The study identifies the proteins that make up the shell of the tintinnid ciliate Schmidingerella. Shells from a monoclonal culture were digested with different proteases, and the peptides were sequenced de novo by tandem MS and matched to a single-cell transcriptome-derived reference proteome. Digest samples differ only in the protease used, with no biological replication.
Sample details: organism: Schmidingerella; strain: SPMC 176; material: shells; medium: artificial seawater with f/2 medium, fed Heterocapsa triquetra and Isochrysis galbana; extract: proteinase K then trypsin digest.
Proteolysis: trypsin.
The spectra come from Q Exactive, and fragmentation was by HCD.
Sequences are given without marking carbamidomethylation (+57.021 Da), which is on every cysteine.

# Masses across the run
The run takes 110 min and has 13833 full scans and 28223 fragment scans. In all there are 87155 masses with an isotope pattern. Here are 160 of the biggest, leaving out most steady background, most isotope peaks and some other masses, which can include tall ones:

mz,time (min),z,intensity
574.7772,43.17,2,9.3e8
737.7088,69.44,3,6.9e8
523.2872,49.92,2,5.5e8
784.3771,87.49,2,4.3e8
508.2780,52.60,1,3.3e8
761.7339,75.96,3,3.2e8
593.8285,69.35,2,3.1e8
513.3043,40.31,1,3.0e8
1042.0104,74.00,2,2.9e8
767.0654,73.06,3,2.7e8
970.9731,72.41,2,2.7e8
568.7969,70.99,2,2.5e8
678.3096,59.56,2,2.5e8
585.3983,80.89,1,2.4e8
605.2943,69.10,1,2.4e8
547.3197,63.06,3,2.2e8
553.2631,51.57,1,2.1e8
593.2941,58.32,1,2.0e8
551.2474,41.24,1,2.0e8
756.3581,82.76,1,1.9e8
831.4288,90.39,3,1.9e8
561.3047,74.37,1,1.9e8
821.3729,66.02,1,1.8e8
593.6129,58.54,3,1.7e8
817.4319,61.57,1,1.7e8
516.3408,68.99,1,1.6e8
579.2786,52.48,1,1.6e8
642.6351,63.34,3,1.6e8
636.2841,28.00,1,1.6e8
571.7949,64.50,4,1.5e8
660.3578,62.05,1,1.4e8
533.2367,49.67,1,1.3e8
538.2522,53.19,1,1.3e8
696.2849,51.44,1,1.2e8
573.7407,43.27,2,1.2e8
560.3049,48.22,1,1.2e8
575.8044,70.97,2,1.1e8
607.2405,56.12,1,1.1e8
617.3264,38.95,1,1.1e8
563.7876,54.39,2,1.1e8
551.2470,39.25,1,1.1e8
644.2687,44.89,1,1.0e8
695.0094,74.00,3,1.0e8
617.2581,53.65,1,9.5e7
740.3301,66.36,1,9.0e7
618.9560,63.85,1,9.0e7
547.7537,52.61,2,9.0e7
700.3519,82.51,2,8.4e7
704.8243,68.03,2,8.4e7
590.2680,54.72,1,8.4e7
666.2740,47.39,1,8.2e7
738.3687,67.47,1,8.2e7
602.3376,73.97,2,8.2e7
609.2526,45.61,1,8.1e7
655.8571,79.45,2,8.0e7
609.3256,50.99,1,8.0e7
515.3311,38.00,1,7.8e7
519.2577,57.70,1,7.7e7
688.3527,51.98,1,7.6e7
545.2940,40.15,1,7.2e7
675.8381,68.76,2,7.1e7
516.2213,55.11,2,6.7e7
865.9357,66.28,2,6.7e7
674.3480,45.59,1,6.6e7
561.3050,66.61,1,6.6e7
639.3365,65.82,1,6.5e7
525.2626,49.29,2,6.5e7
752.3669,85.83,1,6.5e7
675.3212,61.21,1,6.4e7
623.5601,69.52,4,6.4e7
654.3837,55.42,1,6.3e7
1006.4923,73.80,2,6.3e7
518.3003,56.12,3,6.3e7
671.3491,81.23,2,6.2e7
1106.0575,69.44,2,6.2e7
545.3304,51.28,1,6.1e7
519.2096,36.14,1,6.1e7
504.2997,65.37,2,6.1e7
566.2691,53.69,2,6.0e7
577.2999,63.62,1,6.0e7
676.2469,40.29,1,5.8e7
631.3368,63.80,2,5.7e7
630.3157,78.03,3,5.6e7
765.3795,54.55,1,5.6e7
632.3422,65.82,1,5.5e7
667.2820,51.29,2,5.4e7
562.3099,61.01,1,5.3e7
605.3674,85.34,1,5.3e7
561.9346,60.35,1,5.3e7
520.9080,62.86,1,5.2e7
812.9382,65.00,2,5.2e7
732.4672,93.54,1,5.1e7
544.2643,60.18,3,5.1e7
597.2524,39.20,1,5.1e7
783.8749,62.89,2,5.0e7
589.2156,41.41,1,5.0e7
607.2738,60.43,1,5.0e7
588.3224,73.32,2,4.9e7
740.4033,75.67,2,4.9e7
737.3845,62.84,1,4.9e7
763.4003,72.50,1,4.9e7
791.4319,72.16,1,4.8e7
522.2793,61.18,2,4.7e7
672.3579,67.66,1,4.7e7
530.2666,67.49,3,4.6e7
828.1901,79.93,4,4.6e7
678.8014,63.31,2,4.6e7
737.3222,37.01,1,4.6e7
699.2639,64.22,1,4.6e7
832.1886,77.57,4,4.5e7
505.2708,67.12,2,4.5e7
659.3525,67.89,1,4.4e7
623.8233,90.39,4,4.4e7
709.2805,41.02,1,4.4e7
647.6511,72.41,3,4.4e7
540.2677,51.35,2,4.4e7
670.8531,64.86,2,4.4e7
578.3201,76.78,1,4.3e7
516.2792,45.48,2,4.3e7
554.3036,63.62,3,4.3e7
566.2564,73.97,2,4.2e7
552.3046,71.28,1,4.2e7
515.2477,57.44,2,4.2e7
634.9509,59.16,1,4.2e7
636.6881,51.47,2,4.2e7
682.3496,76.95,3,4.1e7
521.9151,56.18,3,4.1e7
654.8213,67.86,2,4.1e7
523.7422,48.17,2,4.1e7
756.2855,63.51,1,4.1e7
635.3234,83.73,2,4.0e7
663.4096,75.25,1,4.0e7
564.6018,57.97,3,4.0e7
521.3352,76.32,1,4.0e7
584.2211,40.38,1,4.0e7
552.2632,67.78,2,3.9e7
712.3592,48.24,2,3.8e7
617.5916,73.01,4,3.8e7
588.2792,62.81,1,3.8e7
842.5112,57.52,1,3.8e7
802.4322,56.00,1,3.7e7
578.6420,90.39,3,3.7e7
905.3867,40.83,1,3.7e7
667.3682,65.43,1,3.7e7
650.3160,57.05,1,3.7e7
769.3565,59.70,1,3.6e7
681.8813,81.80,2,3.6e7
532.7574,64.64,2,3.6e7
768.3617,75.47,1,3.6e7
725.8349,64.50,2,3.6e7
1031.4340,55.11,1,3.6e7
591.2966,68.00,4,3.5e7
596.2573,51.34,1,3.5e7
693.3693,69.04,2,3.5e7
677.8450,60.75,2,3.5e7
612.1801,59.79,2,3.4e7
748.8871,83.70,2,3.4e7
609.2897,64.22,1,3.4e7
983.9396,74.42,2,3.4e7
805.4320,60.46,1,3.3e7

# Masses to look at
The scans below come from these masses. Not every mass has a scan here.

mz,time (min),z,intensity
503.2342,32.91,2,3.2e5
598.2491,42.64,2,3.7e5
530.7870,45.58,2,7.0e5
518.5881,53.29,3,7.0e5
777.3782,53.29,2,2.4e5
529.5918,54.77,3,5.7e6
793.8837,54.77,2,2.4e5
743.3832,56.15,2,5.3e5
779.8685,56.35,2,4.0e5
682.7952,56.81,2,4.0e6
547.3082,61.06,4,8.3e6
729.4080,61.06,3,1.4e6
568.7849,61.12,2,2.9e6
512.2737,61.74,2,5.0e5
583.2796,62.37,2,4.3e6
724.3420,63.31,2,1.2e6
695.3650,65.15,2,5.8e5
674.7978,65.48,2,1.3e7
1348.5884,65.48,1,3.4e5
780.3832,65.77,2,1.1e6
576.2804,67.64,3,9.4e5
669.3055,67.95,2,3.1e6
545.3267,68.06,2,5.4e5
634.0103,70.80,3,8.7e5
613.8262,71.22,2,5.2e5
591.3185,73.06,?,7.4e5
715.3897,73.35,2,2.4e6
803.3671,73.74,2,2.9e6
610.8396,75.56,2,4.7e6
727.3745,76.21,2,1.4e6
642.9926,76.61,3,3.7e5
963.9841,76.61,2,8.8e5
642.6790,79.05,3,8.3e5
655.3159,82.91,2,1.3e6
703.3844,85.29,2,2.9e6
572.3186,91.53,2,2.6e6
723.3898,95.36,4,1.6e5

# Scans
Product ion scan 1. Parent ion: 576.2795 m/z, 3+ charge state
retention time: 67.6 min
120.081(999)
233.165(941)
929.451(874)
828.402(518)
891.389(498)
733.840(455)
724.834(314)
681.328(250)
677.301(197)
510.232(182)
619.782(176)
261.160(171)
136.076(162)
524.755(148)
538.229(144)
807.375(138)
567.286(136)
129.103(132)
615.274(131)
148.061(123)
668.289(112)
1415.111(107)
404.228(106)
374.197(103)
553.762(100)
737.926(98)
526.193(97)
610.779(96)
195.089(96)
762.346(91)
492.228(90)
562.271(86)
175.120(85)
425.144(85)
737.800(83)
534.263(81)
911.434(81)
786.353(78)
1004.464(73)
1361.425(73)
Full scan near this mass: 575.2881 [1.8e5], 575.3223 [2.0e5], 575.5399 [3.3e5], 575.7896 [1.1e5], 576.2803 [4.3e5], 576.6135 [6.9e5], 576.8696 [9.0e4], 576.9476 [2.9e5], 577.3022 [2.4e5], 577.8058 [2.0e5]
Labelled peaks:
* 175.12 = y1+
* 404.23 = y3+
* 567.29 = y4+
* 681.33 = y5+
* 828.40 = y6+
* 929.45 = y7+
* 562.27 = y9++
* 619.78 = y10++
* 677.30 = y11++
* 733.84 = y12++
* 807.38 = y13++
* 261.16 = b2+
* 911.43 = y7-H2O+
* 524.76 = y8-H2O++
* 553.76 = y9-NH3++
* 610.78 = y10-H2O++
* 668.29 = y11-H2O++
* 724.83 = y12-H2O++
* 233.17 = a2+
* 195.09 = int. GH
* 425.14 = int. DDGH
* 120.08 = imm(F)
* 136.08 = imm(Y)
ID: LFLDDGHTFNYQTR
P(correct): 0.99

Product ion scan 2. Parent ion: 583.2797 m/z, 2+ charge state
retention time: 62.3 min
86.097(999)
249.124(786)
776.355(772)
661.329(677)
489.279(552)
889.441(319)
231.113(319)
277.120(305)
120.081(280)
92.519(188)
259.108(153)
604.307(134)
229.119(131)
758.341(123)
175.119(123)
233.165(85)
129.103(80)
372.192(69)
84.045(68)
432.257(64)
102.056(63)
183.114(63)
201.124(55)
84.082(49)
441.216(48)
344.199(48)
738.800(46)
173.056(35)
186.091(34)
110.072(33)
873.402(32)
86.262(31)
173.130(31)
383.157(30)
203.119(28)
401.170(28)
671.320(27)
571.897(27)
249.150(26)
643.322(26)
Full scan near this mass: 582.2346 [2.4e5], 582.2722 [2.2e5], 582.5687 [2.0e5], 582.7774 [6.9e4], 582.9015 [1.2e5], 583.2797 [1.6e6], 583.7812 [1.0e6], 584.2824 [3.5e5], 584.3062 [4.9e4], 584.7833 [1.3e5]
Labelled peaks:
* 175.12 = y1+
* 432.26 = y4+
* 489.28 = y5+
* 604.31 = y6+
* 661.33 = y7+
* 776.36 = y8+
* 889.44 = y9+
* 277.12 = b2+
* 643.32 = y7-H2O+
* 758.34 = y8-H2O+
* 259.11 = b2-H2O+
* 372.19 = b3-H2O+
* 102.06 = a1+
* 249.12 = a2+
* 173.06 = int. DG
* 173.13 = int. SL-CO
* 183.11 = int. SL-H2O
* 201.12 = int. SL
* 229.12 = int. LD
* 401.17 = int. LDGD
* 84.05 = imm(E-H2O)
* 86.10 = imm(L/I)
* 120.08 = imm(F)
ID: EFLDGDGGSLR
P(correct): 0.99

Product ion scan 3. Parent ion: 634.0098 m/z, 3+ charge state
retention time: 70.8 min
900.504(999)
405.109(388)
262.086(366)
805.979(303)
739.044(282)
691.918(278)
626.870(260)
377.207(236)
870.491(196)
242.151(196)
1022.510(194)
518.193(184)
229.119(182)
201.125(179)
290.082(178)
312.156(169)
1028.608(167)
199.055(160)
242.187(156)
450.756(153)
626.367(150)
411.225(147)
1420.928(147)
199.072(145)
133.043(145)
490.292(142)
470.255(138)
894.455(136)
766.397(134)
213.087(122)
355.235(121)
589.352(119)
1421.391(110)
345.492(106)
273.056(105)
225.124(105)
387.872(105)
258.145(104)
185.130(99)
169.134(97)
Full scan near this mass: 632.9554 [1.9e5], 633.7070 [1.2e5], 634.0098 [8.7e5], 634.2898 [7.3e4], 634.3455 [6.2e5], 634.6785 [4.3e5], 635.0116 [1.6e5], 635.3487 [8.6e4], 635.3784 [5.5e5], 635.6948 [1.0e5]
Labelled peaks:
* 377.21 = y3+
* 490.29 = y4+
* 589.35 = y5+
* 900.50 = y8+
* 450.76 = y8++
* 1028.61 = y9+
* 691.92 = y12++
* 805.98 = y14++
* 870.49 = y15++
* 290.08 = b2+
* 405.11 = b3+
* 518.19 = b4+
* 258.15 = y2-H2O+
* 626.37 = y11-H2O++
* 626.87 = y11-NH3++
* 133.04 = a1+
* 262.09 = a2+
* 201.13 = int. DI-CO
* 213.09 = int. PD
* 229.12 = int. DI
* 242.15 = int. IQ
* 242.19 = int. LK
* 312.16 = int. PDV
* 355.24 = int. IIQ
* 411.23 = int. PDVV
ID: CEDIIQLKPDVVITEK
P(correct): 0.99

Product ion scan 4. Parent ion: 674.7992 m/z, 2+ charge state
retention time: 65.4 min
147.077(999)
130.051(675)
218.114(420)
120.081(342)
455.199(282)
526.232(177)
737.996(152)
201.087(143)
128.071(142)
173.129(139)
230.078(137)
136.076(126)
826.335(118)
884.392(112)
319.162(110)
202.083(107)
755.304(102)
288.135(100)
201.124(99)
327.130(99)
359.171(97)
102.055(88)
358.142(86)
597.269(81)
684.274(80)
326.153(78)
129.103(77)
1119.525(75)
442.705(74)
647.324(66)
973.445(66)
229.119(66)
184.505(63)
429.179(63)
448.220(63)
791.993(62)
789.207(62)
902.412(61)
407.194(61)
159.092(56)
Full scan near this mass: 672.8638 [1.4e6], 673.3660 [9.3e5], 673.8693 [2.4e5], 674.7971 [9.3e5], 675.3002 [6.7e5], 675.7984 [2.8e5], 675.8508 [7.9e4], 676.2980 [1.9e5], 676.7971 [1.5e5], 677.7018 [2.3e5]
Labelled peaks:
* 147.08 = y1+
* 218.11 = y2+
* 319.16 = y3+
* 1119.53 = y11+
* 230.08 = b2+
* 327.13 = b3+
* 684.27 = b6+
* 755.30 = b7+
* 826.34 = b8+
* 130.05 = y1-NH3+
* 201.09 = y2-NH3+
* 448.22 = y4-H2O+
* 647.32 = y7-H2O+
* 202.08 = a2+
* 326.15 = int. PPM
* 358.14 = int. PME
* 429.18 = int. PMEA
* 455.20 = int. PPME
* 526.23 = int. PPMEA
* 597.27 = int. PPMEAA
* 102.06 = imm(E)
* 120.08 = imm(F)
ID: NDPPMEAAGFTAQ
P(correct): 0.99

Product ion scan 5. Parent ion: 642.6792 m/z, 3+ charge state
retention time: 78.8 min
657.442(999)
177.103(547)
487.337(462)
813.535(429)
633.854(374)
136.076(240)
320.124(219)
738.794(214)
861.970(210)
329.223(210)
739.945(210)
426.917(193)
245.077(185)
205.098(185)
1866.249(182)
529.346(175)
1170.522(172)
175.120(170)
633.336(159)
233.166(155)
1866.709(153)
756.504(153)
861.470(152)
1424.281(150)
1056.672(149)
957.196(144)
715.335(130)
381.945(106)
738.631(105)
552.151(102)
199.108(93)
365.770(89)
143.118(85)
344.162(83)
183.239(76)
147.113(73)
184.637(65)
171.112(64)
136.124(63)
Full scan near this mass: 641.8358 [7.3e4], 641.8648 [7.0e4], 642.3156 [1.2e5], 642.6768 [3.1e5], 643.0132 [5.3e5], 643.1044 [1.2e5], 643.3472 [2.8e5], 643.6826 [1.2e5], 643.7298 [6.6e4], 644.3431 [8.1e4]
Labelled peaks:
* 147.11 = y1+
* 487.34 = y4+
* 657.44 = y6+
* 329.22 = y6++
* 756.50 = y7+
* 813.54 = y8+
* 861.47 = y15++
* 205.10 = b2+
* 320.12 = b3+
* 1170.52 = b10+
* 177.10 = a2+
* 143.12 = int. LG-CO
* 171.11 = int. LG
* 245.08 = int. DE
* 136.08 = imm(Y)
* 861.97 = y15++ iso1
ID: GFDEYMKELGVGIALRK
P(correct): 0.90

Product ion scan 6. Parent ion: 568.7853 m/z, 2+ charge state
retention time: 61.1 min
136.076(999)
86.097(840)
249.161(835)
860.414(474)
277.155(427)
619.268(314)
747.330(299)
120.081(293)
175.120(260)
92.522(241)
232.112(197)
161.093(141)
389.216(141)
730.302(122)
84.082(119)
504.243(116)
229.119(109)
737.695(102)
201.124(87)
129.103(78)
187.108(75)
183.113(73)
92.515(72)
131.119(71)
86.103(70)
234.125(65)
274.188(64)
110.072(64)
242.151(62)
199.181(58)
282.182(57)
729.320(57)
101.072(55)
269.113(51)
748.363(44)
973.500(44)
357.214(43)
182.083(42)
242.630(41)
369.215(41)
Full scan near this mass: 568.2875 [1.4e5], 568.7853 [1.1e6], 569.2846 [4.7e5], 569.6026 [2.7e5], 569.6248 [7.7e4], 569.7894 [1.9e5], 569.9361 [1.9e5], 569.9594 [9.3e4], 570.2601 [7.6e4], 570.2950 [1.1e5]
Labelled peaks:
* 175.12 = y1+
* 389.22 = y3+
* 504.24 = y4+
* 619.27 = y5+
* 747.33 = y6+
* 860.41 = y7+
* 973.50 = y8+
* 277.16 = b2+
* 729.32 = y6-H2O+
* 730.30 = y6-NH3+
* 249.16 = a2+
* 242.15 = int. LQ
* 86.10 = imm(L/I)
* 101.07 = imm(Q)
* 136.08 = imm(Y)
ID: YLLQDDVDR
P(correct): 0.99

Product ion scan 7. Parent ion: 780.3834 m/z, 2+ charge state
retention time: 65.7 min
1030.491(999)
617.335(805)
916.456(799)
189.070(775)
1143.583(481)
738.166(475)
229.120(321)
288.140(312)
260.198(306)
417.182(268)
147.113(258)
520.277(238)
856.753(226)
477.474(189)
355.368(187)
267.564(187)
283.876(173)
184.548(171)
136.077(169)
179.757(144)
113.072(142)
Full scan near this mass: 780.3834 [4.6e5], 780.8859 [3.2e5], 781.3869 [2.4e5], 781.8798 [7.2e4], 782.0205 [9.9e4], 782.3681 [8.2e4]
Labelled peaks:
* 147.11 = y1+
* 260.20 = y2+
* 520.28 = y4+
* 617.34 = y5+
* 916.46 = y8+
* 1030.49 = y9+
* 1143.58 = y10+
* 189.07 = b2+
* 288.14 = b3+
* 417.18 = b4+
* 229.12 = int. VE
ID: GMVELNGNQPMEIK
P(correct): 0.99

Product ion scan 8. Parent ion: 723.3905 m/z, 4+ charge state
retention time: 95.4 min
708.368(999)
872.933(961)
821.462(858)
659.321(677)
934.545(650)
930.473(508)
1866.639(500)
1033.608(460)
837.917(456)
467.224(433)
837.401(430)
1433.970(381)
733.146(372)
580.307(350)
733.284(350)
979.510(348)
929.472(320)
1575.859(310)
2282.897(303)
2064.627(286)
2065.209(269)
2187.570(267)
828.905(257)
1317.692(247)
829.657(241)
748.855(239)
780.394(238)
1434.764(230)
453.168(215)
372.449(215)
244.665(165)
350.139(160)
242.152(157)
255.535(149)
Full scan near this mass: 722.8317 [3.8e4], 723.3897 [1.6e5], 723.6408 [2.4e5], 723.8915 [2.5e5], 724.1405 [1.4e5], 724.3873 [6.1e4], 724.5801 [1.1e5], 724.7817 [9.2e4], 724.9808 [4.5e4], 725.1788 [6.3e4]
Labelled peaks:
* 467.22 = y3+
* 580.31 = y4+
* 708.37 = y5+
* 821.46 = y6+
* 934.55 = y7+
* 1033.61 = y8+
* 659.32 = b12++
* 837.40 = b15++
* 872.93 = b16++
* 929.47 = b17++
* 828.91 = b15-NH3++
* 242.15 = int. LQ
ID: GVNPHVNHLYADLQDALVILQLYER
P(correct): 0.90

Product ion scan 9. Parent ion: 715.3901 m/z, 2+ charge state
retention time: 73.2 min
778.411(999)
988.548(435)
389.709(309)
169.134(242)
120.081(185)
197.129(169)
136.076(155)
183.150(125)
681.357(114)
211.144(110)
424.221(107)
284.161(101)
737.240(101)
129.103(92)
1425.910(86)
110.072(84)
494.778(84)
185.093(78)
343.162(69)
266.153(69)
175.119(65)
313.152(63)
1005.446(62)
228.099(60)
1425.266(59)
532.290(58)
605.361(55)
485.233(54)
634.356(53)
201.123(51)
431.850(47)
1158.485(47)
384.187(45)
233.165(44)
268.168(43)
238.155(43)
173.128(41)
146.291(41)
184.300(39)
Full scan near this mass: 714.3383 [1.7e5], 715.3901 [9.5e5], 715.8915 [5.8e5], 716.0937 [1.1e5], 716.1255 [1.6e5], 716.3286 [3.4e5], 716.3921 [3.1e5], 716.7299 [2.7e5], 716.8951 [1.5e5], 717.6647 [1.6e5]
Labelled peaks:
* 384.19 = y3+
* 485.23 = y4+
* 681.36 = y6+
* 778.41 = y7+
* 389.71 = y7++
* 988.55 = y9+
* 494.78 = y9++
* 343.16 = b4+
* 228.10 = b3-H2O+
* 424.22 = b5-H2O+
* 634.36 = b7-H2O+
* 169.13 = int. PV-CO
* 173.13 = int. VT-CO
* 183.15 = int. PL-CO
* 185.09 = int. SP
* 197.13 = int. PV
* 201.12 = int. VT
* 211.14 = int. PL
* 266.15 = int. SPV-H2O
* 284.16 = int. SPV
* 532.29 = int. PPVTH
* 110.07 = imm(H)
ID: ASSPVPLPPVTHLD
P(correct): 0.90

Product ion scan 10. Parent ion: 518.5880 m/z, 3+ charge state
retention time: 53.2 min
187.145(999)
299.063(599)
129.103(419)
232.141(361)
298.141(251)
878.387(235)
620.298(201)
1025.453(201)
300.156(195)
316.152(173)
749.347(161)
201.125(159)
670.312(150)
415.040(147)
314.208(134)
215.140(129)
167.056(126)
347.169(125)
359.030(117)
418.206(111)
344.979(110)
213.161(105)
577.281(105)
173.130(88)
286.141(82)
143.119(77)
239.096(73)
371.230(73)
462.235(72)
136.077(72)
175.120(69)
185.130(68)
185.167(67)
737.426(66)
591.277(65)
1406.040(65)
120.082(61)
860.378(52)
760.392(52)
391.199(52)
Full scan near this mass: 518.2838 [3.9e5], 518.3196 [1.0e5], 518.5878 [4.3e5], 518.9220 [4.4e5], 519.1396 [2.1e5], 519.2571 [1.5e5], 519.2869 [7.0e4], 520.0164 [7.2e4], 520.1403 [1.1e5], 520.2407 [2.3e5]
Labelled peaks:
* 175.12 = y1+
* 232.14 = y2+
* 347.17 = y3+
* 418.21 = y4+
* 620.30 = y6+
* 749.35 = y7+
* 878.39 = y8+
* 1025.45 = y9+
* 577.28 = y10++
* 670.31 = y12++
* 215.14 = b2+
* 860.38 = y8-H2O+
* 187.15 = a2+
* 300.16 = int. LGE
* 462.24 = int. GEKF
* 120.08 = imm(F)
ID: TLGEKFEETTADGR
P(correct): 0.99

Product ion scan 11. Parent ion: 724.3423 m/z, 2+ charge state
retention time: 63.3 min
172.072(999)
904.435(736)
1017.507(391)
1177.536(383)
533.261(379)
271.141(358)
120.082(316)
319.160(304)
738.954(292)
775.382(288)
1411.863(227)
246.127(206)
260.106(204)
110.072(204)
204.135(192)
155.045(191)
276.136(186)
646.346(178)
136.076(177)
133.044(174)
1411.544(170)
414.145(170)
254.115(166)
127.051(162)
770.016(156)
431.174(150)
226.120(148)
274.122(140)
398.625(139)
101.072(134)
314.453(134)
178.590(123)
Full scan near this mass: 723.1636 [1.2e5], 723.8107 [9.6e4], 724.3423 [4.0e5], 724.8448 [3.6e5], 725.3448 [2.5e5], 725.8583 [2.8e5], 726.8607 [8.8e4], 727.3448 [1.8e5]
Labelled peaks:
* 204.14 = y2+
* 319.16 = y3+
* 533.26 = y5+
* 646.35 = y6+
* 775.38 = y7+
* 904.44 = y8+
* 1017.51 = y9+
* 1177.54 = y10+
* 172.07 = b2+
* 271.14 = b3+
* 431.17 = b4+
* 155.05 = b2-NH3+
* 254.12 = b3-NH3+
* 414.15 = b4-NH3+
* 246.13 = int. CI-CO
* 260.11 = int. VC
* 274.12 = int. CI
* 133.04 = imm(C(cam))
ID: GNVCIEEIDVDGK
P(correct): 0.99

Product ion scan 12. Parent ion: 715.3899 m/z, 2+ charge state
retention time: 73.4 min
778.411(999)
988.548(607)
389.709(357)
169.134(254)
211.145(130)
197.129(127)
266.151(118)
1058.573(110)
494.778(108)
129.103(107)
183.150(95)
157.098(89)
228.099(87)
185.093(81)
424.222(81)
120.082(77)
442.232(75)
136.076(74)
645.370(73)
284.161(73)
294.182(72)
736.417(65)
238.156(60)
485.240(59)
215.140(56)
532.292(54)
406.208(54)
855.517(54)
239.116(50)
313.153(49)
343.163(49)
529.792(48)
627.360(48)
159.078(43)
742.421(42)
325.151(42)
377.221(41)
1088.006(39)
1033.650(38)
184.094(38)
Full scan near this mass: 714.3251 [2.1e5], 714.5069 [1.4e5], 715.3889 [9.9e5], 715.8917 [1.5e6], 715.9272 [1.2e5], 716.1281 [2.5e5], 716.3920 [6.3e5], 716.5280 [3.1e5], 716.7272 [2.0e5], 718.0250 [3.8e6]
The same precursor as scan 9 and at about the same time. The peaks in common include that scan's b4+, y4+, y7+, y7++, y9+ and y9++.
Labelled peaks:
* 485.24 = y4+
* 778.41 = y7+
* 389.71 = y7++
* 988.55 = y9+
* 494.78 = y9++
* 159.08 = b2+
* 343.16 = b4+
* 442.23 = b5+
* 228.10 = b3-H2O+
* 325.15 = b4-H2O+
* 424.22 = b5-H2O+
* 157.10 = int. SP-CO
* 169.13 = int. PV-CO
* 183.15 = int. PL-CO
* 185.09 = int. SP
* 197.13 = int. PV
* 211.15 = int. PL
* 239.12 = int. TH
* 266.15 = int. SPV-H2O
* 284.16 = int. SPV
* 294.18 = int. PVP
* 532.29 = int. PPVTH
* 645.37 = int. PPVTHL
ID: ASSPVPLPPVTHLD
P(correct): 0.85

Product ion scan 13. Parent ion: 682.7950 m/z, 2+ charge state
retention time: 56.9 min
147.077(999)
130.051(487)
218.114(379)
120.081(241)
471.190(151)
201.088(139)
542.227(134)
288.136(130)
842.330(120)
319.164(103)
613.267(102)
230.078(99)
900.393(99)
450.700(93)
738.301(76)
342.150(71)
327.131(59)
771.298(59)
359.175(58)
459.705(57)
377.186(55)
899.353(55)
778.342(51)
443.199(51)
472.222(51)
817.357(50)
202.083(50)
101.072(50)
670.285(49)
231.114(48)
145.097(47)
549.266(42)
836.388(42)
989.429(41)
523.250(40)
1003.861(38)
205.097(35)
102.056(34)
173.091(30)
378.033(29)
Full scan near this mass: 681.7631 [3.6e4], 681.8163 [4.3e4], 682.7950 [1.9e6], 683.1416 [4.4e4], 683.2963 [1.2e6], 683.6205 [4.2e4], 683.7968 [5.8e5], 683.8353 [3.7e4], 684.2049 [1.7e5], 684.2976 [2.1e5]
Compared with scan 4, this peptide measures about 15.99 Da heavier. Recurring here: scan 4's b2+, b3+, y1+, y2+ and y3+. Shifted by that mass: scan 4's b7+ to 771.30, b8+ to 842.33.
Labelled peaks:
* 147.08 = y1+
* 218.11 = y2+
* 319.16 = y3+
* 523.25 = y5+
* 230.08 = b2+
* 327.13 = b3+
* 771.30 = b7+
* 842.33 = b8+
* 899.35 = b9+
* 130.05 = y1-NH3+
* 201.09 = y2-NH3+
* 778.34 = b8-CH4SO+
* 202.08 = a2+
* 145.10 = int. TA-CO
* 173.09 = int. TA
* 205.10 = int. GF
* 342.15 = int. PPM[Oxidation]
* 471.19 = int. PPM[Oxidation]E
* 542.23 = int. PPM[Oxidation]EA
* 613.27 = int. PPM[Oxidation]EAA
* 101.07 = imm(Q)
* 102.06 = imm(E)
* 120.08 = imm(F)
ID: NDPPM[Oxidation]EAAGFTAQ
P(correct): 0.98

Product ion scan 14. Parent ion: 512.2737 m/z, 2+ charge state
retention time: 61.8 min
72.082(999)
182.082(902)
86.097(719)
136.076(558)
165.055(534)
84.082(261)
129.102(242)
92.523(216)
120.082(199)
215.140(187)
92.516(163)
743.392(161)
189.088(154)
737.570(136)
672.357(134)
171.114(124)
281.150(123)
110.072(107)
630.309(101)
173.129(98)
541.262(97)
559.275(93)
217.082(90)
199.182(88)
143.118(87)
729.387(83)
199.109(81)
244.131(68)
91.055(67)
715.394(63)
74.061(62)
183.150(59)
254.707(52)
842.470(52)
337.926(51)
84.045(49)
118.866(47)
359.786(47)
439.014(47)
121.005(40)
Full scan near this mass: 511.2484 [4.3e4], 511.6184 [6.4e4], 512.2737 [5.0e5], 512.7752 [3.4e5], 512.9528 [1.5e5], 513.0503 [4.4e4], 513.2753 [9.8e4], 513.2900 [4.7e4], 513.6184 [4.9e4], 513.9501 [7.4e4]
Labelled peaks:
* 182.08 = y1+
* 281.15 = y2+
* 217.08 = b2+
* 559.28 = b5+
* 672.36 = b6+
* 743.39 = b7+
* 842.47 = b8+
* 541.26 = b5-H2O+
* 189.09 = a2+
* 143.12 = int. AV-CO
* 171.11 = int. AV
* 244.13 = int. DK
* 72.08 = imm(V)
* 84.05 = imm(E-H2O)
* 84.08 = imm(K-NH3)
* 86.10 = imm(L/I)
* 136.08 = imm(Y)
ID: SEDKVIAVY
P(correct): 0.99

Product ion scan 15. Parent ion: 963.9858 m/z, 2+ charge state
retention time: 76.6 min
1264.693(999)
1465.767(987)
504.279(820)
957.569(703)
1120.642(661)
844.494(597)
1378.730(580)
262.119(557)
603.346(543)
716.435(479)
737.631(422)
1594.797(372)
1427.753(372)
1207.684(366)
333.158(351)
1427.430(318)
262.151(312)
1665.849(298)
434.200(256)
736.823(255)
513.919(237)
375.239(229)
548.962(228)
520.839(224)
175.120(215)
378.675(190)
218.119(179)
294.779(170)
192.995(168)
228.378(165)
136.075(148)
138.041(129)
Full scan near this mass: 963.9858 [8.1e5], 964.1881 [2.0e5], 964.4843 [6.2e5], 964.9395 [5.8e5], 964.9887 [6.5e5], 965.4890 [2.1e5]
Labelled peaks:
* 175.12 = y1+
* 262.15 = y2+
* 375.24 = y3+
* 504.28 = y4+
* 603.35 = y5+
* 716.44 = y6+
* 844.49 = y7+
* 957.57 = y8+
* 1120.64 = y9+
* 1207.68 = y10+
* 1264.69 = y11+
* 1378.73 = y12+
* 1465.77 = y13+
* 1594.80 = y14+
* 1665.85 = y15+
* 262.12 = b2+
* 333.16 = b3+
* 136.08 = imm(Y)
ID: FNAESNGSYLQLVEISR
P(correct): 0.99

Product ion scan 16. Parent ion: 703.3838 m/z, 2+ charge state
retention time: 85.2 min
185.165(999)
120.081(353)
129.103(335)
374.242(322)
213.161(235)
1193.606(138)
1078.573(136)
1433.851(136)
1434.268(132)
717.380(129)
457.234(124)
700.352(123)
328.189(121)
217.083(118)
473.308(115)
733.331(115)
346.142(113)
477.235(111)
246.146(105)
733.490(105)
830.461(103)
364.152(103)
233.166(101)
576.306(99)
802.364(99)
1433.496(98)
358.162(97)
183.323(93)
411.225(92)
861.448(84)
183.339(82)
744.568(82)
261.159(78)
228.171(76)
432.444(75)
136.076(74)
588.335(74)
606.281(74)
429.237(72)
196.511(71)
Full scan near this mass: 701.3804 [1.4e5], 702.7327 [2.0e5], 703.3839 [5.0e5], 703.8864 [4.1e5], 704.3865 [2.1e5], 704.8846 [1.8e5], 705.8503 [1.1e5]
Labelled peaks:
* 246.15 = y2+
* 374.24 = y3+
* 473.31 = y4+
* 588.34 = y5+
* 717.38 = y6+
* 830.46 = y7+
* 1078.57 = y9+
* 1193.61 = y10+
* 213.16 = b2+
* 328.19 = b3+
* 429.24 = b4+
* 576.31 = b5+
* 700.35 = y6-NH3+
* 411.23 = b4-H2O+
* 185.17 = a2+
* 217.08 = int. DT
* 228.17 = int. VK
* 233.17 = int. FL-CO
* 261.16 = int. FL
* 346.14 = int. DTF-H2O
* 358.16 = int. LED
* 364.15 = int. DTF
* 457.23 = int. LEDV
* 477.24 = int. DTFL
* 120.08 = imm(F)
ID: LVDTFLEDVKNL
P(correct): 0.99

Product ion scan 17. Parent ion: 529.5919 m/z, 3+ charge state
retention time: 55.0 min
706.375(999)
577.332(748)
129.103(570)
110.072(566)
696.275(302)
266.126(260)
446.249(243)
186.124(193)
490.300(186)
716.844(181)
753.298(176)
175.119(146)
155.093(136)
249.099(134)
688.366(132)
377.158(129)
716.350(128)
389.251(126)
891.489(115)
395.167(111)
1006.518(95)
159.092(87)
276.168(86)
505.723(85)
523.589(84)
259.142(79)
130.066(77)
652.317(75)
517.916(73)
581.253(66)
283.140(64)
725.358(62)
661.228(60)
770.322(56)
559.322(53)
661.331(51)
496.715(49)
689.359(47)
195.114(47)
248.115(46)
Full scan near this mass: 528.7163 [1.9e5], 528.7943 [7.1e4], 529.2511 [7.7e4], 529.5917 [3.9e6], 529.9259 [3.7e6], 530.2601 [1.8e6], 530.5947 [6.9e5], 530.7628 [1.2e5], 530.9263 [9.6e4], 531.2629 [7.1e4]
Labelled peaks:
* 175.12 = y1+
* 276.17 = y2+
* 389.25 = y3+
* 490.30 = y4+
* 577.33 = y5+
* 706.38 = y6+
* 891.49 = y8+
* 446.25 = y8++
* 1006.52 = y9+
* 661.33 = y11++
* 725.36 = y12++
* 266.13 = b2+
* 395.17 = b3+
* 581.25 = b4+
* 696.28 = b5+
* 753.30 = b6+
* 505.72 = b8++
* 259.14 = y2-NH3+
* 186.12 = y3-H2O++
* 559.32 = y5-H2O+
* 688.37 = y6-H2O+
* 652.32 = y11-H2O++
* 716.35 = y12-H2O++
* 716.84 = y12-NH3++
* 248.12 = b2-H2O+
* 249.10 = b2-NH3+
* 496.72 = b8-H2O++
* 523.59 = precursor-H2O+++
* 110.07 = imm(H)
* 159.09 = imm(W)
ID: HQEWDGKESTITR
P(correct): 0.99

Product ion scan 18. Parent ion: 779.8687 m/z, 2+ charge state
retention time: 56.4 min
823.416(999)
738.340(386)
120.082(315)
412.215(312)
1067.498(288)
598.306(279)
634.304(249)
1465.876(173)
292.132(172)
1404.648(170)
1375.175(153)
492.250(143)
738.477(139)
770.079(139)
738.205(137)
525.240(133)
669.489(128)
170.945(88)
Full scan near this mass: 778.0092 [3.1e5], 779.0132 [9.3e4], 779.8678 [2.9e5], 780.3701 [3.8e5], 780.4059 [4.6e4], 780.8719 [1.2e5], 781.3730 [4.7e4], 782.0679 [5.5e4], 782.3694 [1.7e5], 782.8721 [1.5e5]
Labelled peaks:
* 598.31 = y5+
* 823.42 = y7+
* 412.22 = y7++
* 1067.50 = y9+
* 634.30 = y11++
* 292.13 = b3+
* 492.25 = b5+
* 525.24 = y9-H2O++
* 120.08 = imm(F)
ID: SGFSLEDPQTHANR
P(correct): 0.80

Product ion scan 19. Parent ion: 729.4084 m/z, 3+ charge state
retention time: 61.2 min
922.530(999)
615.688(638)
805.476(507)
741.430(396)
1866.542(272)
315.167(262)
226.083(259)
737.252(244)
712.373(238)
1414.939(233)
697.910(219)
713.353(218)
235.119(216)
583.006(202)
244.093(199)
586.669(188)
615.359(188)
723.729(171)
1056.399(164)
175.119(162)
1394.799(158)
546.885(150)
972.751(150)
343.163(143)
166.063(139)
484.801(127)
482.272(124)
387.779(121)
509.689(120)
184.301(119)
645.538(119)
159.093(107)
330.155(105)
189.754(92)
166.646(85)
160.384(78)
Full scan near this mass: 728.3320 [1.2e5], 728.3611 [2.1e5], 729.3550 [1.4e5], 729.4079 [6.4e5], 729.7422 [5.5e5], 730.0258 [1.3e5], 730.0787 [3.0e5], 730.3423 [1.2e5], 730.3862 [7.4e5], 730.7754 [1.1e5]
Labelled peaks:
* 175.12 = y1+
* 484.80 = y9++
* 697.91 = y13++
* 741.43 = y14++
* 805.48 = y15++
* 922.53 = y17++
* 615.36 = y17+++
* 244.09 = b2+
* 343.16 = b3+
* 226.08 = b2-H2O+
* 315.17 = a3+
* 723.73 = precursor-NH3+++
* 235.12 = int. PH
ID: [Acetyl]-SNVPHKSSLPEGIRPGTVLR
P(correct): 0.90

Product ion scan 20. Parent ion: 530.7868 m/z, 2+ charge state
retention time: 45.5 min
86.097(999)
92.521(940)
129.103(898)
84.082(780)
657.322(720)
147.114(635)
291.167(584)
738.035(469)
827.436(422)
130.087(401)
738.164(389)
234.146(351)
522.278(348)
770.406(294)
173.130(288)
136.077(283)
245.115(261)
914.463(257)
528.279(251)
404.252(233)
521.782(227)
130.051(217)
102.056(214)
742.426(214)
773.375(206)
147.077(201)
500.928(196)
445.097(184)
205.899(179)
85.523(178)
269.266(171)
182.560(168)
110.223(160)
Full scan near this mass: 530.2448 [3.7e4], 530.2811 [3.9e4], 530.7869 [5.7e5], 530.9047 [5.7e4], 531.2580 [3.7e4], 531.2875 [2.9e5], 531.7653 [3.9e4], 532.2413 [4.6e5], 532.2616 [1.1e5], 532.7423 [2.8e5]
Labelled peaks:
* 147.11 = y1+
* 234.15 = y2+
* 291.17 = y3+
* 404.25 = y4+
* 528.28 = b4+
* 657.32 = b5+
* 770.41 = b6+
* 827.44 = b7+
* 914.46 = b8+
* 129.10 = y1-H2O+
* 130.09 = y1-NH3+
* 773.38 = y7-H2O+
* 521.78 = precursor-H2O++
* 522.28 = precursor-NH3++
* 84.08 = imm(K-NH3)
* 86.10 = imm(L/I)
* 102.06 = imm(E)
ID: RIEEELGSK
P(correct): 0.99

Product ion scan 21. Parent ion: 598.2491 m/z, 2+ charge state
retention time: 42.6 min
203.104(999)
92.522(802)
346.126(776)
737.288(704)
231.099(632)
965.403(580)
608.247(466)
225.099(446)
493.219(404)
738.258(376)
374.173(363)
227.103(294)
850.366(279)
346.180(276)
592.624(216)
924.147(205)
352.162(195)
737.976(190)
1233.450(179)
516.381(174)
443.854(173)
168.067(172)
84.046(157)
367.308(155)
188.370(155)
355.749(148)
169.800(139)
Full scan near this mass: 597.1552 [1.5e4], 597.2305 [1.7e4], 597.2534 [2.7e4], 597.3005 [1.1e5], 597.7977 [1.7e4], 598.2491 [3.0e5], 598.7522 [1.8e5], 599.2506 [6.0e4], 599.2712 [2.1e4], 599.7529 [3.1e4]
Labelled peaks:
* 493.22 = y4+
* 608.25 = y5+
* 737.29 = y6+
* 850.37 = y7+
* 965.40 = y8+
* 231.10 = b2+
* 346.13 = b3+
* 203.10 = a2+
* 84.05 = imm(E-H2O)
ID: TEDLEDGTCR
P(correct): 0.99

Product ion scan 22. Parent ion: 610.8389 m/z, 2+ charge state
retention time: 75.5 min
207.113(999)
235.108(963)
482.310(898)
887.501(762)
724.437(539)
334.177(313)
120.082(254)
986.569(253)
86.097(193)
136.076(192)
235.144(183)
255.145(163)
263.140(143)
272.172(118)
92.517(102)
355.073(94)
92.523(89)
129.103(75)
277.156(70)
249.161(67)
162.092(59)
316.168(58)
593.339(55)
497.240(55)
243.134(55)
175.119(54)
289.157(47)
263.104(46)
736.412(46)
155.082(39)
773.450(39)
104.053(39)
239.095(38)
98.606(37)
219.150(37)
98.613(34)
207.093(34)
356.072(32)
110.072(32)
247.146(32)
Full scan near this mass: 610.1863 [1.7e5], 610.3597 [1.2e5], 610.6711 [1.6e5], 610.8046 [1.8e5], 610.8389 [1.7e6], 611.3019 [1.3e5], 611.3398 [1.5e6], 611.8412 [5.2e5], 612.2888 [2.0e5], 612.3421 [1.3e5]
Labelled peaks:
* 175.12 = y1+
* 272.17 = y2+
* 482.31 = y4+
* 724.44 = y6+
* 887.50 = y7+
* 986.57 = y8+
* 235.11 = b2+
* 334.18 = b3+
* 497.24 = b4+
* 255.15 = y2-NH3+
* 593.34 = y5-H2O+
* 316.17 = b3-H2O+
* 207.11 = a2+
* 219.15 = int. FV-CO
* 235.14 = int. VY-CO
* 243.13 = int. LE
* 247.15 = int. FV
* 249.16 = int. YL-CO
* 263.14 = int. VY
* 277.16 = int. YL
* 86.10 = imm(L/I)
* 120.08 = imm(F)
* 136.08 = imm(Y)
ID: SFVYLEPLPR
P(correct): 0.99

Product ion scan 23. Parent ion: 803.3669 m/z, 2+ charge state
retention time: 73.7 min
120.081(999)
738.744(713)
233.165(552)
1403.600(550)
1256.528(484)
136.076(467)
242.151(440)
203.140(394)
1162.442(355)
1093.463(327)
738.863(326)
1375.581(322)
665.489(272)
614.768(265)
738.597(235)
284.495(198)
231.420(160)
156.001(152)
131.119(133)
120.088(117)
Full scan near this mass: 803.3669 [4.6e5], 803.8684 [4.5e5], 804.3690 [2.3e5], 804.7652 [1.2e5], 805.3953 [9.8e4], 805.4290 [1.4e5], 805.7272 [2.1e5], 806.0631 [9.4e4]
Labelled peaks:
* 203.14 = y2+
* 242.15 = b2+
* 1093.46 = b9+
* 1256.53 = b10+
* 1403.60 = b11+
* 120.08 = imm(F)
* 136.08 = imm(Y)
ID: LQEGYDHSYYFIA
P(correct): 0.90

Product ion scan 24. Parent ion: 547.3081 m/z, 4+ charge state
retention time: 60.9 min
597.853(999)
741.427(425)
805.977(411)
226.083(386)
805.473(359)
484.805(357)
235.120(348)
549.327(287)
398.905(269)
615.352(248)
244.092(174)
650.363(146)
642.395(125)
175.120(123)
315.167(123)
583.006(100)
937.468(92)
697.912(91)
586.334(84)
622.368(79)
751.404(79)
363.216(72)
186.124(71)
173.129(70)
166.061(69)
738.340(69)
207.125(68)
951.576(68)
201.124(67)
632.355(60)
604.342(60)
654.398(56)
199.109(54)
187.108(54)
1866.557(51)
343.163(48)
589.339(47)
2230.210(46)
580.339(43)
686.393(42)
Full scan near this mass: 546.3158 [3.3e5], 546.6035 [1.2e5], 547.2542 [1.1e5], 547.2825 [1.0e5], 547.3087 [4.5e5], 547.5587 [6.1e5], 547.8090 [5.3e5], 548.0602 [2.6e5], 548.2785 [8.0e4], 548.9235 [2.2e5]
The same neutral mass as scan 19, in a different charge state and at about the same time. Recurring here: scan 19's b2+, b3+, y1+, y9++, y13++, y14++, y15++ and y17+++.
Labelled peaks:
* 175.12 = y1+
* 642.40 = y6+
* 484.81 = y9++
* 549.33 = y10++
* 597.85 = y11++
* 398.91 = y11+++
* 654.40 = y12++
* 697.91 = y13++
* 741.43 = y14++
* 805.47 = y15++
* 583.01 = y16+++
* 615.35 = y17+++
* 686.39 = y19+++
* 244.09 = b2+
* 343.16 = b3+
* 951.58 = y9-NH3+
* 589.34 = y11-NH3++
* 226.08 = b2-H2O+
* 315.17 = a3+
* 173.13 = int. SL-CO
* 201.12 = int. SL
* 207.13 = int. PH-CO
* 235.12 = int. PH
* 363.22 = int. PHK
* 650.36 = int. PHKSSL
* 805.98 = y15++ iso1
ID: [Acetyl]-SNVPHKSSLPEGIRPGTVLR
P(correct): 0.99

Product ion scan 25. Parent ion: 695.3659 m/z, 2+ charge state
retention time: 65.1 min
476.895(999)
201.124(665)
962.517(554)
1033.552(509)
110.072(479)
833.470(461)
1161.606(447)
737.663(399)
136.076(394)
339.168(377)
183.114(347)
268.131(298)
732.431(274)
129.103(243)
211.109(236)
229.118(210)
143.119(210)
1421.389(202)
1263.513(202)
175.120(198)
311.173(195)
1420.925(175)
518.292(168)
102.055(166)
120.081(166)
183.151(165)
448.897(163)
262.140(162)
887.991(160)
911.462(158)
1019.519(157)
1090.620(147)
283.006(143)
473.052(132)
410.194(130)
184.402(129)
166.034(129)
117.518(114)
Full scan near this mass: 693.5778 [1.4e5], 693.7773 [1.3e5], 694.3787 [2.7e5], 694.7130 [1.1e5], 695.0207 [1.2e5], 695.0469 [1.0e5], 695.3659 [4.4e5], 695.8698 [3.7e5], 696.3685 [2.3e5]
Labelled peaks:
* 175.12 = y1+
* 518.29 = y4+
* 732.43 = y6+
* 833.47 = y7+
* 962.52 = y8+
* 1033.55 = y9+
* 1161.61 = y11+
* 229.12 = b2+
* 211.11 = b2-H2O+
* 268.13 = b3-H2O+
* 339.17 = b4-H2O+
* 102.06 = a1+
* 201.12 = a2+
ID: EVGAAETTLTELR
P(correct): 0.99

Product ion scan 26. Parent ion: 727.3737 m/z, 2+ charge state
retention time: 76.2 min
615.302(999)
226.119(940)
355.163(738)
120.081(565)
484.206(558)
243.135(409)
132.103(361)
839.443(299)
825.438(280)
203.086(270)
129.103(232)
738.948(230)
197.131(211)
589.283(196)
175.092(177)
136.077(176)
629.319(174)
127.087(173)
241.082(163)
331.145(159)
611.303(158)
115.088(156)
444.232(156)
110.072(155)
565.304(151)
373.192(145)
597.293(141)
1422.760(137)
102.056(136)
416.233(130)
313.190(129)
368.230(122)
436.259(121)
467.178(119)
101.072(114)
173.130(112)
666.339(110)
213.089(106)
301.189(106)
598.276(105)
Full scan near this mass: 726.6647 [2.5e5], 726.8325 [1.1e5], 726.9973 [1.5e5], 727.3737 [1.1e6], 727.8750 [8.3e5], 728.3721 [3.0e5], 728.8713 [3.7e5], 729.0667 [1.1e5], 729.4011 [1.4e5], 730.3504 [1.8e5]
Labelled peaks:
* 132.10 = y1+
* 615.30 = y5+
* 825.44 = y7+
* 203.09 = b2+
* 331.15 = b4+
* 444.23 = b5+
* 629.32 = b7+
* 839.44 = b9+
* 243.14 = y2-H2O+
* 597.29 = y5-H2O+
* 598.28 = y5-NH3+
* 611.30 = b7-H2O+
* 175.09 = a2+
* 416.23 = a5+
* 355.16 = int. PQE
* 373.19 = int. MAGL
* 436.26 = int. QPLP
* 484.21 = int. PQEE
* 565.30 = int. PLPQE
* 101.07 = imm(Q)
* 102.06 = imm(E)
ID: AMAGLGQPLPQEEL
P(correct): 0.90

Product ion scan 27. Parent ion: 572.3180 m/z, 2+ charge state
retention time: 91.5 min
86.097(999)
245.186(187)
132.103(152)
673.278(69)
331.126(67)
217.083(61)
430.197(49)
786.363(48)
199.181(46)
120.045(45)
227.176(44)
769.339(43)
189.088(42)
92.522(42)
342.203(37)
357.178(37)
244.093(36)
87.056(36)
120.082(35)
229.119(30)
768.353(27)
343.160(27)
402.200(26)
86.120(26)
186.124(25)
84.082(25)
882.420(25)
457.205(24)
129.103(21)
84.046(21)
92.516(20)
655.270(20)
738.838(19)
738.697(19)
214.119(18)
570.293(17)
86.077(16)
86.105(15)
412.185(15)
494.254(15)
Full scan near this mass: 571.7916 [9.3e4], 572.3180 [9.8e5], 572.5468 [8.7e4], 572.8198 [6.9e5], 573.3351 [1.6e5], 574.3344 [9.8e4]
Labelled peaks:
* 132.10 = y1+
* 245.19 = y2+
* 217.08 = b2+
* 331.13 = b3+
* 430.20 = b4+
* 673.28 = b6+
* 786.36 = b7+
* 227.18 = y2-H2O+
* 412.19 = b4-H2O+
* 655.27 = b6-H2O+
* 768.35 = b7-H2O+
* 769.34 = b7-NH3+
* 882.42 = b8-NH3+
* 189.09 = a2+
* 402.20 = a4+
* 186.12 = int. NV-CO
* 214.12 = int. NV
* 229.12 = int. DL
* 244.09 = int. EN
* 342.20 = int. DLL
* 343.16 = int. ENV
* 357.18 = int. QDL
* 457.21 = int. NVQD
* 84.05 = imm(E-H2O)
* 86.10 = imm(L/I)
* 87.06 = imm(N)
ID: SENVQDLLLL
P(correct): 0.99

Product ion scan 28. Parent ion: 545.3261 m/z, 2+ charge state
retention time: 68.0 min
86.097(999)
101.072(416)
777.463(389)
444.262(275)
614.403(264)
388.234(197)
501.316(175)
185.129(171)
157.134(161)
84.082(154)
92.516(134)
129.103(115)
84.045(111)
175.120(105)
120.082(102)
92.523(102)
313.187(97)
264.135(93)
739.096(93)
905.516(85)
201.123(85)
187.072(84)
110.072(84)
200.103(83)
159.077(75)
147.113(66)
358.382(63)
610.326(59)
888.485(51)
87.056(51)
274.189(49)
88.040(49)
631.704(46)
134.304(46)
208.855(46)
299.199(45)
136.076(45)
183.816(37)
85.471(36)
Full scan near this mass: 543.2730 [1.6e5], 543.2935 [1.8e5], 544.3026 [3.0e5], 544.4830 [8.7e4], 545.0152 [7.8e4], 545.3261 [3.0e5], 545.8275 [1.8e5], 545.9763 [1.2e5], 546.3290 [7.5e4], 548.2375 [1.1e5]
Labelled peaks:
* 175.12 = y1+
* 274.19 = y2+
* 388.23 = y3+
* 501.32 = y4+
* 614.40 = y5+
* 777.46 = y6+
* 905.52 = y7+
* 185.13 = b2+
* 313.19 = b3+
* 888.49 = y7-NH3+
* 157.13 = a2+
* 200.10 = int. AQ
* 84.05 = imm(Q-NH3)
* 86.10 = imm(L/I)
* 87.06 = imm(N)
* 101.07 = imm(Q)
* 136.08 = imm(Y)
ID: LAQYLINVR
P(correct): 0.99

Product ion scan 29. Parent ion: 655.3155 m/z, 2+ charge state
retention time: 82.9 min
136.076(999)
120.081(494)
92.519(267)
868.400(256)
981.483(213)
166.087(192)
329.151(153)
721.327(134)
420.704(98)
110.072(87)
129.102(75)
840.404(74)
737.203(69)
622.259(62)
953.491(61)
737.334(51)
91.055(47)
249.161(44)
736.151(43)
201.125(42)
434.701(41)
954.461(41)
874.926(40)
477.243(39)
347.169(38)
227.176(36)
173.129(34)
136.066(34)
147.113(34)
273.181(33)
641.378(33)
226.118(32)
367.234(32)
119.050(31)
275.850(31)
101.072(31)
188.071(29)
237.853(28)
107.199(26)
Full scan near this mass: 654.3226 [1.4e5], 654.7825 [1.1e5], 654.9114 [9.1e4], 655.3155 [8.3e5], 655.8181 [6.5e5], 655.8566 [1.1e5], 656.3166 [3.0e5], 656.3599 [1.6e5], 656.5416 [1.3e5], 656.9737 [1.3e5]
Labelled peaks:
* 166.09 = y1+
* 329.15 = y2+
* 622.26 = b6+
* 721.33 = b7+
* 868.40 = b8+
* 434.70 = b8++
* 981.48 = b9+
* 840.40 = a8+
* 953.49 = a9+
* 226.12 = int. PQ
* 101.07 = imm(Q)
* 110.07 = imm(H)
* 120.08 = imm(F)
* 136.08 = imm(Y)
ID: SGPQDHVFIYF
P(correct): 0.98

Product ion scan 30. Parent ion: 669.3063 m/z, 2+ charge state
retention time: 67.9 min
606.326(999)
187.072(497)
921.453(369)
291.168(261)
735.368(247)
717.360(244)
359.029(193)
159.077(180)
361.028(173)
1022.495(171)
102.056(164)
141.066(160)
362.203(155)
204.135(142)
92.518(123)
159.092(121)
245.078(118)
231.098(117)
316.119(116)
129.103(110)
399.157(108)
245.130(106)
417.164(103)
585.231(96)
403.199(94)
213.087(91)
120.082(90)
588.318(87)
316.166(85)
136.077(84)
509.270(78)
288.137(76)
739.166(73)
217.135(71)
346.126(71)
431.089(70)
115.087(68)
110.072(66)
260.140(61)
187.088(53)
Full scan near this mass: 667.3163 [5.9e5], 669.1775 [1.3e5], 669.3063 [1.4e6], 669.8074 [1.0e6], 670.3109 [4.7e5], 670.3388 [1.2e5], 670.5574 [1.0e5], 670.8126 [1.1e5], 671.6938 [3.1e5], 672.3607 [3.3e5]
Labelled peaks:
* 204.14 = y2+
* 291.17 = y3+
* 362.20 = y4+
* 509.27 = y5+
* 606.33 = y6+
* 735.37 = y7+
* 921.45 = y8+
* 1022.50 = y9+
* 187.07 = b2+
* 316.12 = b3+
* 417.16 = b4+
* 129.10 = y1-H2O+
* 588.32 = y6-H2O+
* 717.36 = y7-H2O+
* 399.16 = b4-H2O+
* 585.23 = b5-H2O+
* 159.08 = a2+
* 213.09 = int. ET-H2O
* 217.14 = int. PF-CO
* 231.10 = int. ET
* 245.08 = int. DE
* 245.13 = int. PF
* 260.14 = int. TW-CO
* 288.14 = int. TW
* 316.17 = int. PFA
* 346.13 = int. DET
* 403.20 = int. PFAS
* 102.06 = imm(E)
* 120.08 = imm(F)
* 159.09 = imm(W)
ID: ADETWEPFASGK
P(correct): 0.99

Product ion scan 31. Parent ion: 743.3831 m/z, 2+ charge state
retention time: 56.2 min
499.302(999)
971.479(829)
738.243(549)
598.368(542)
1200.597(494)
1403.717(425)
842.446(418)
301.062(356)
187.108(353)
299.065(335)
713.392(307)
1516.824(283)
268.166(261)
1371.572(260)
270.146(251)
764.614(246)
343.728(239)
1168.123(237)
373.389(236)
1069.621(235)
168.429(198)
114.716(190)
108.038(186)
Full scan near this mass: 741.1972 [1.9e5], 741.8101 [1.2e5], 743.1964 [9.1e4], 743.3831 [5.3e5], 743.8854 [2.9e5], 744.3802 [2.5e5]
Labelled peaks:
* 499.30 = y4+
* 598.37 = y5+
* 713.39 = y6+
* 842.45 = y7+
* 971.48 = y8+
* 1200.60 = y10+
* 187.11 = b2+
* 268.17 = b3-H2O+
ID: VSVTQEEDVPQVR
P(correct): 0.99

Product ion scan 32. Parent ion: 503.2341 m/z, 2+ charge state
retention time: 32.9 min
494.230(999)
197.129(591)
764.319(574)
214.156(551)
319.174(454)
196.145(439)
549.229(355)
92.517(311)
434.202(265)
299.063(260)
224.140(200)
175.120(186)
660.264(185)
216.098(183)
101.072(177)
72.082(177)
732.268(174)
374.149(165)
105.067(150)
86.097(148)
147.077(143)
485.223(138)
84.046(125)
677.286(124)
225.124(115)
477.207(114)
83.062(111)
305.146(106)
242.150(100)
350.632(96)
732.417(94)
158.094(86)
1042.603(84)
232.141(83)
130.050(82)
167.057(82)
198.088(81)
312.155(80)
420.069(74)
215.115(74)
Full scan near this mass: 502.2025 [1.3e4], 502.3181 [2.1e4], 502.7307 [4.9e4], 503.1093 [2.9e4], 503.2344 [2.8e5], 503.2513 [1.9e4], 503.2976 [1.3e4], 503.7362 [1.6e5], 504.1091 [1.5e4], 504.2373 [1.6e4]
Labelled peaks:
* 175.12 = y1+
* 232.14 = y2+
* 319.17 = y3+
* 434.20 = y4+
* 549.23 = y5+
* 677.29 = y6+
* 764.32 = y7+
* 242.15 = b2+
* 158.09 = y1-NH3+
* 215.12 = y2-NH3+
* 660.26 = y6-NH3+
* 374.15 = y7-NH3++
* 224.14 = b2-H2O+
* 225.12 = b2-NH3+
* 312.16 = b3-NH3+
* 101.07 = a1+
* 214.16 = a2+
* 494.23 = precursor-H2O++
* 198.09 = int. SQ-H2O
* 216.10 = int. SQ
* 84.05 = imm(Q-NH3)
* 86.10 = imm(L/I)
ID: QLSQDDSGR
P(correct): 0.99

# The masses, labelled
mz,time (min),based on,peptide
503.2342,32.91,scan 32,QLSQDDSGR
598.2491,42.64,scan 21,TEDLEDGTCR
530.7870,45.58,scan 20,RIEEELGSK
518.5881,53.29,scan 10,TLGEKFEETTADGR
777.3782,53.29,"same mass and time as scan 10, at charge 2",TLGEKFEETTADGR
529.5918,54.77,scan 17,HQEWDGKESTITR
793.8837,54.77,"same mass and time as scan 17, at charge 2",HQEWDGKESTITR
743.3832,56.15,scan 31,VSVTQEEDVPQVR
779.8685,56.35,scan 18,SGFSLEDPQTHANR (uncertain)
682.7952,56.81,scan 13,NDPPM[Oxidation]EAAGFTAQ
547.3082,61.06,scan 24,[Acetyl]-SNVPHKSSLPEGIRPGTVLR
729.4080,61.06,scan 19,[Acetyl]-SNVPHKSSLPEGIRPGTVLR
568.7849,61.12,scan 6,YLLQDDVDR
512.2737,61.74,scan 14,SEDKVIAVY
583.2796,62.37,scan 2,EFLDGDGGSLR
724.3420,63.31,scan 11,GNVCIEEIDVDGK
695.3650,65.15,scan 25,EVGAAETTLTELR
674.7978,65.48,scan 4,NDPPMEAAGFTAQ
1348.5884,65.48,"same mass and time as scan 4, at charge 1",NDPPMEAAGFTAQ
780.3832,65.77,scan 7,GMVELNGNQPMEIK
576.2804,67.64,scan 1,LFLDDGHTFNYQTR
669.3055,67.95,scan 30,ADETWEPFASGK
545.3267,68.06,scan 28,LAQYLINVR
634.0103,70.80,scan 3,CEDIIQLKPDVVITEK
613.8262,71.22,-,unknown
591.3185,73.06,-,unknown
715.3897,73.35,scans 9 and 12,ASSPVPLPPVTHLD
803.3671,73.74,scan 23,LQEGYDHSYYFIA
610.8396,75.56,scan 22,SFVYLEPLPR
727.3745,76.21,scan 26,AMAGLGQPLPQEEL
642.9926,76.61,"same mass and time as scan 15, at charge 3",FNAESNGSYLQLVEISR
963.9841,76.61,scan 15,FNAESNGSYLQLVEISR
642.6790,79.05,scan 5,GFDEYMKELGVGIALRK
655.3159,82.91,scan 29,SGPQDHVFIYF
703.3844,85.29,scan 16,LVDTFLEDVKNL
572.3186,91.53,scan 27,SENVQDLLLL
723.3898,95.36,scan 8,GVNPHVNHLYADLQDALVILQLYER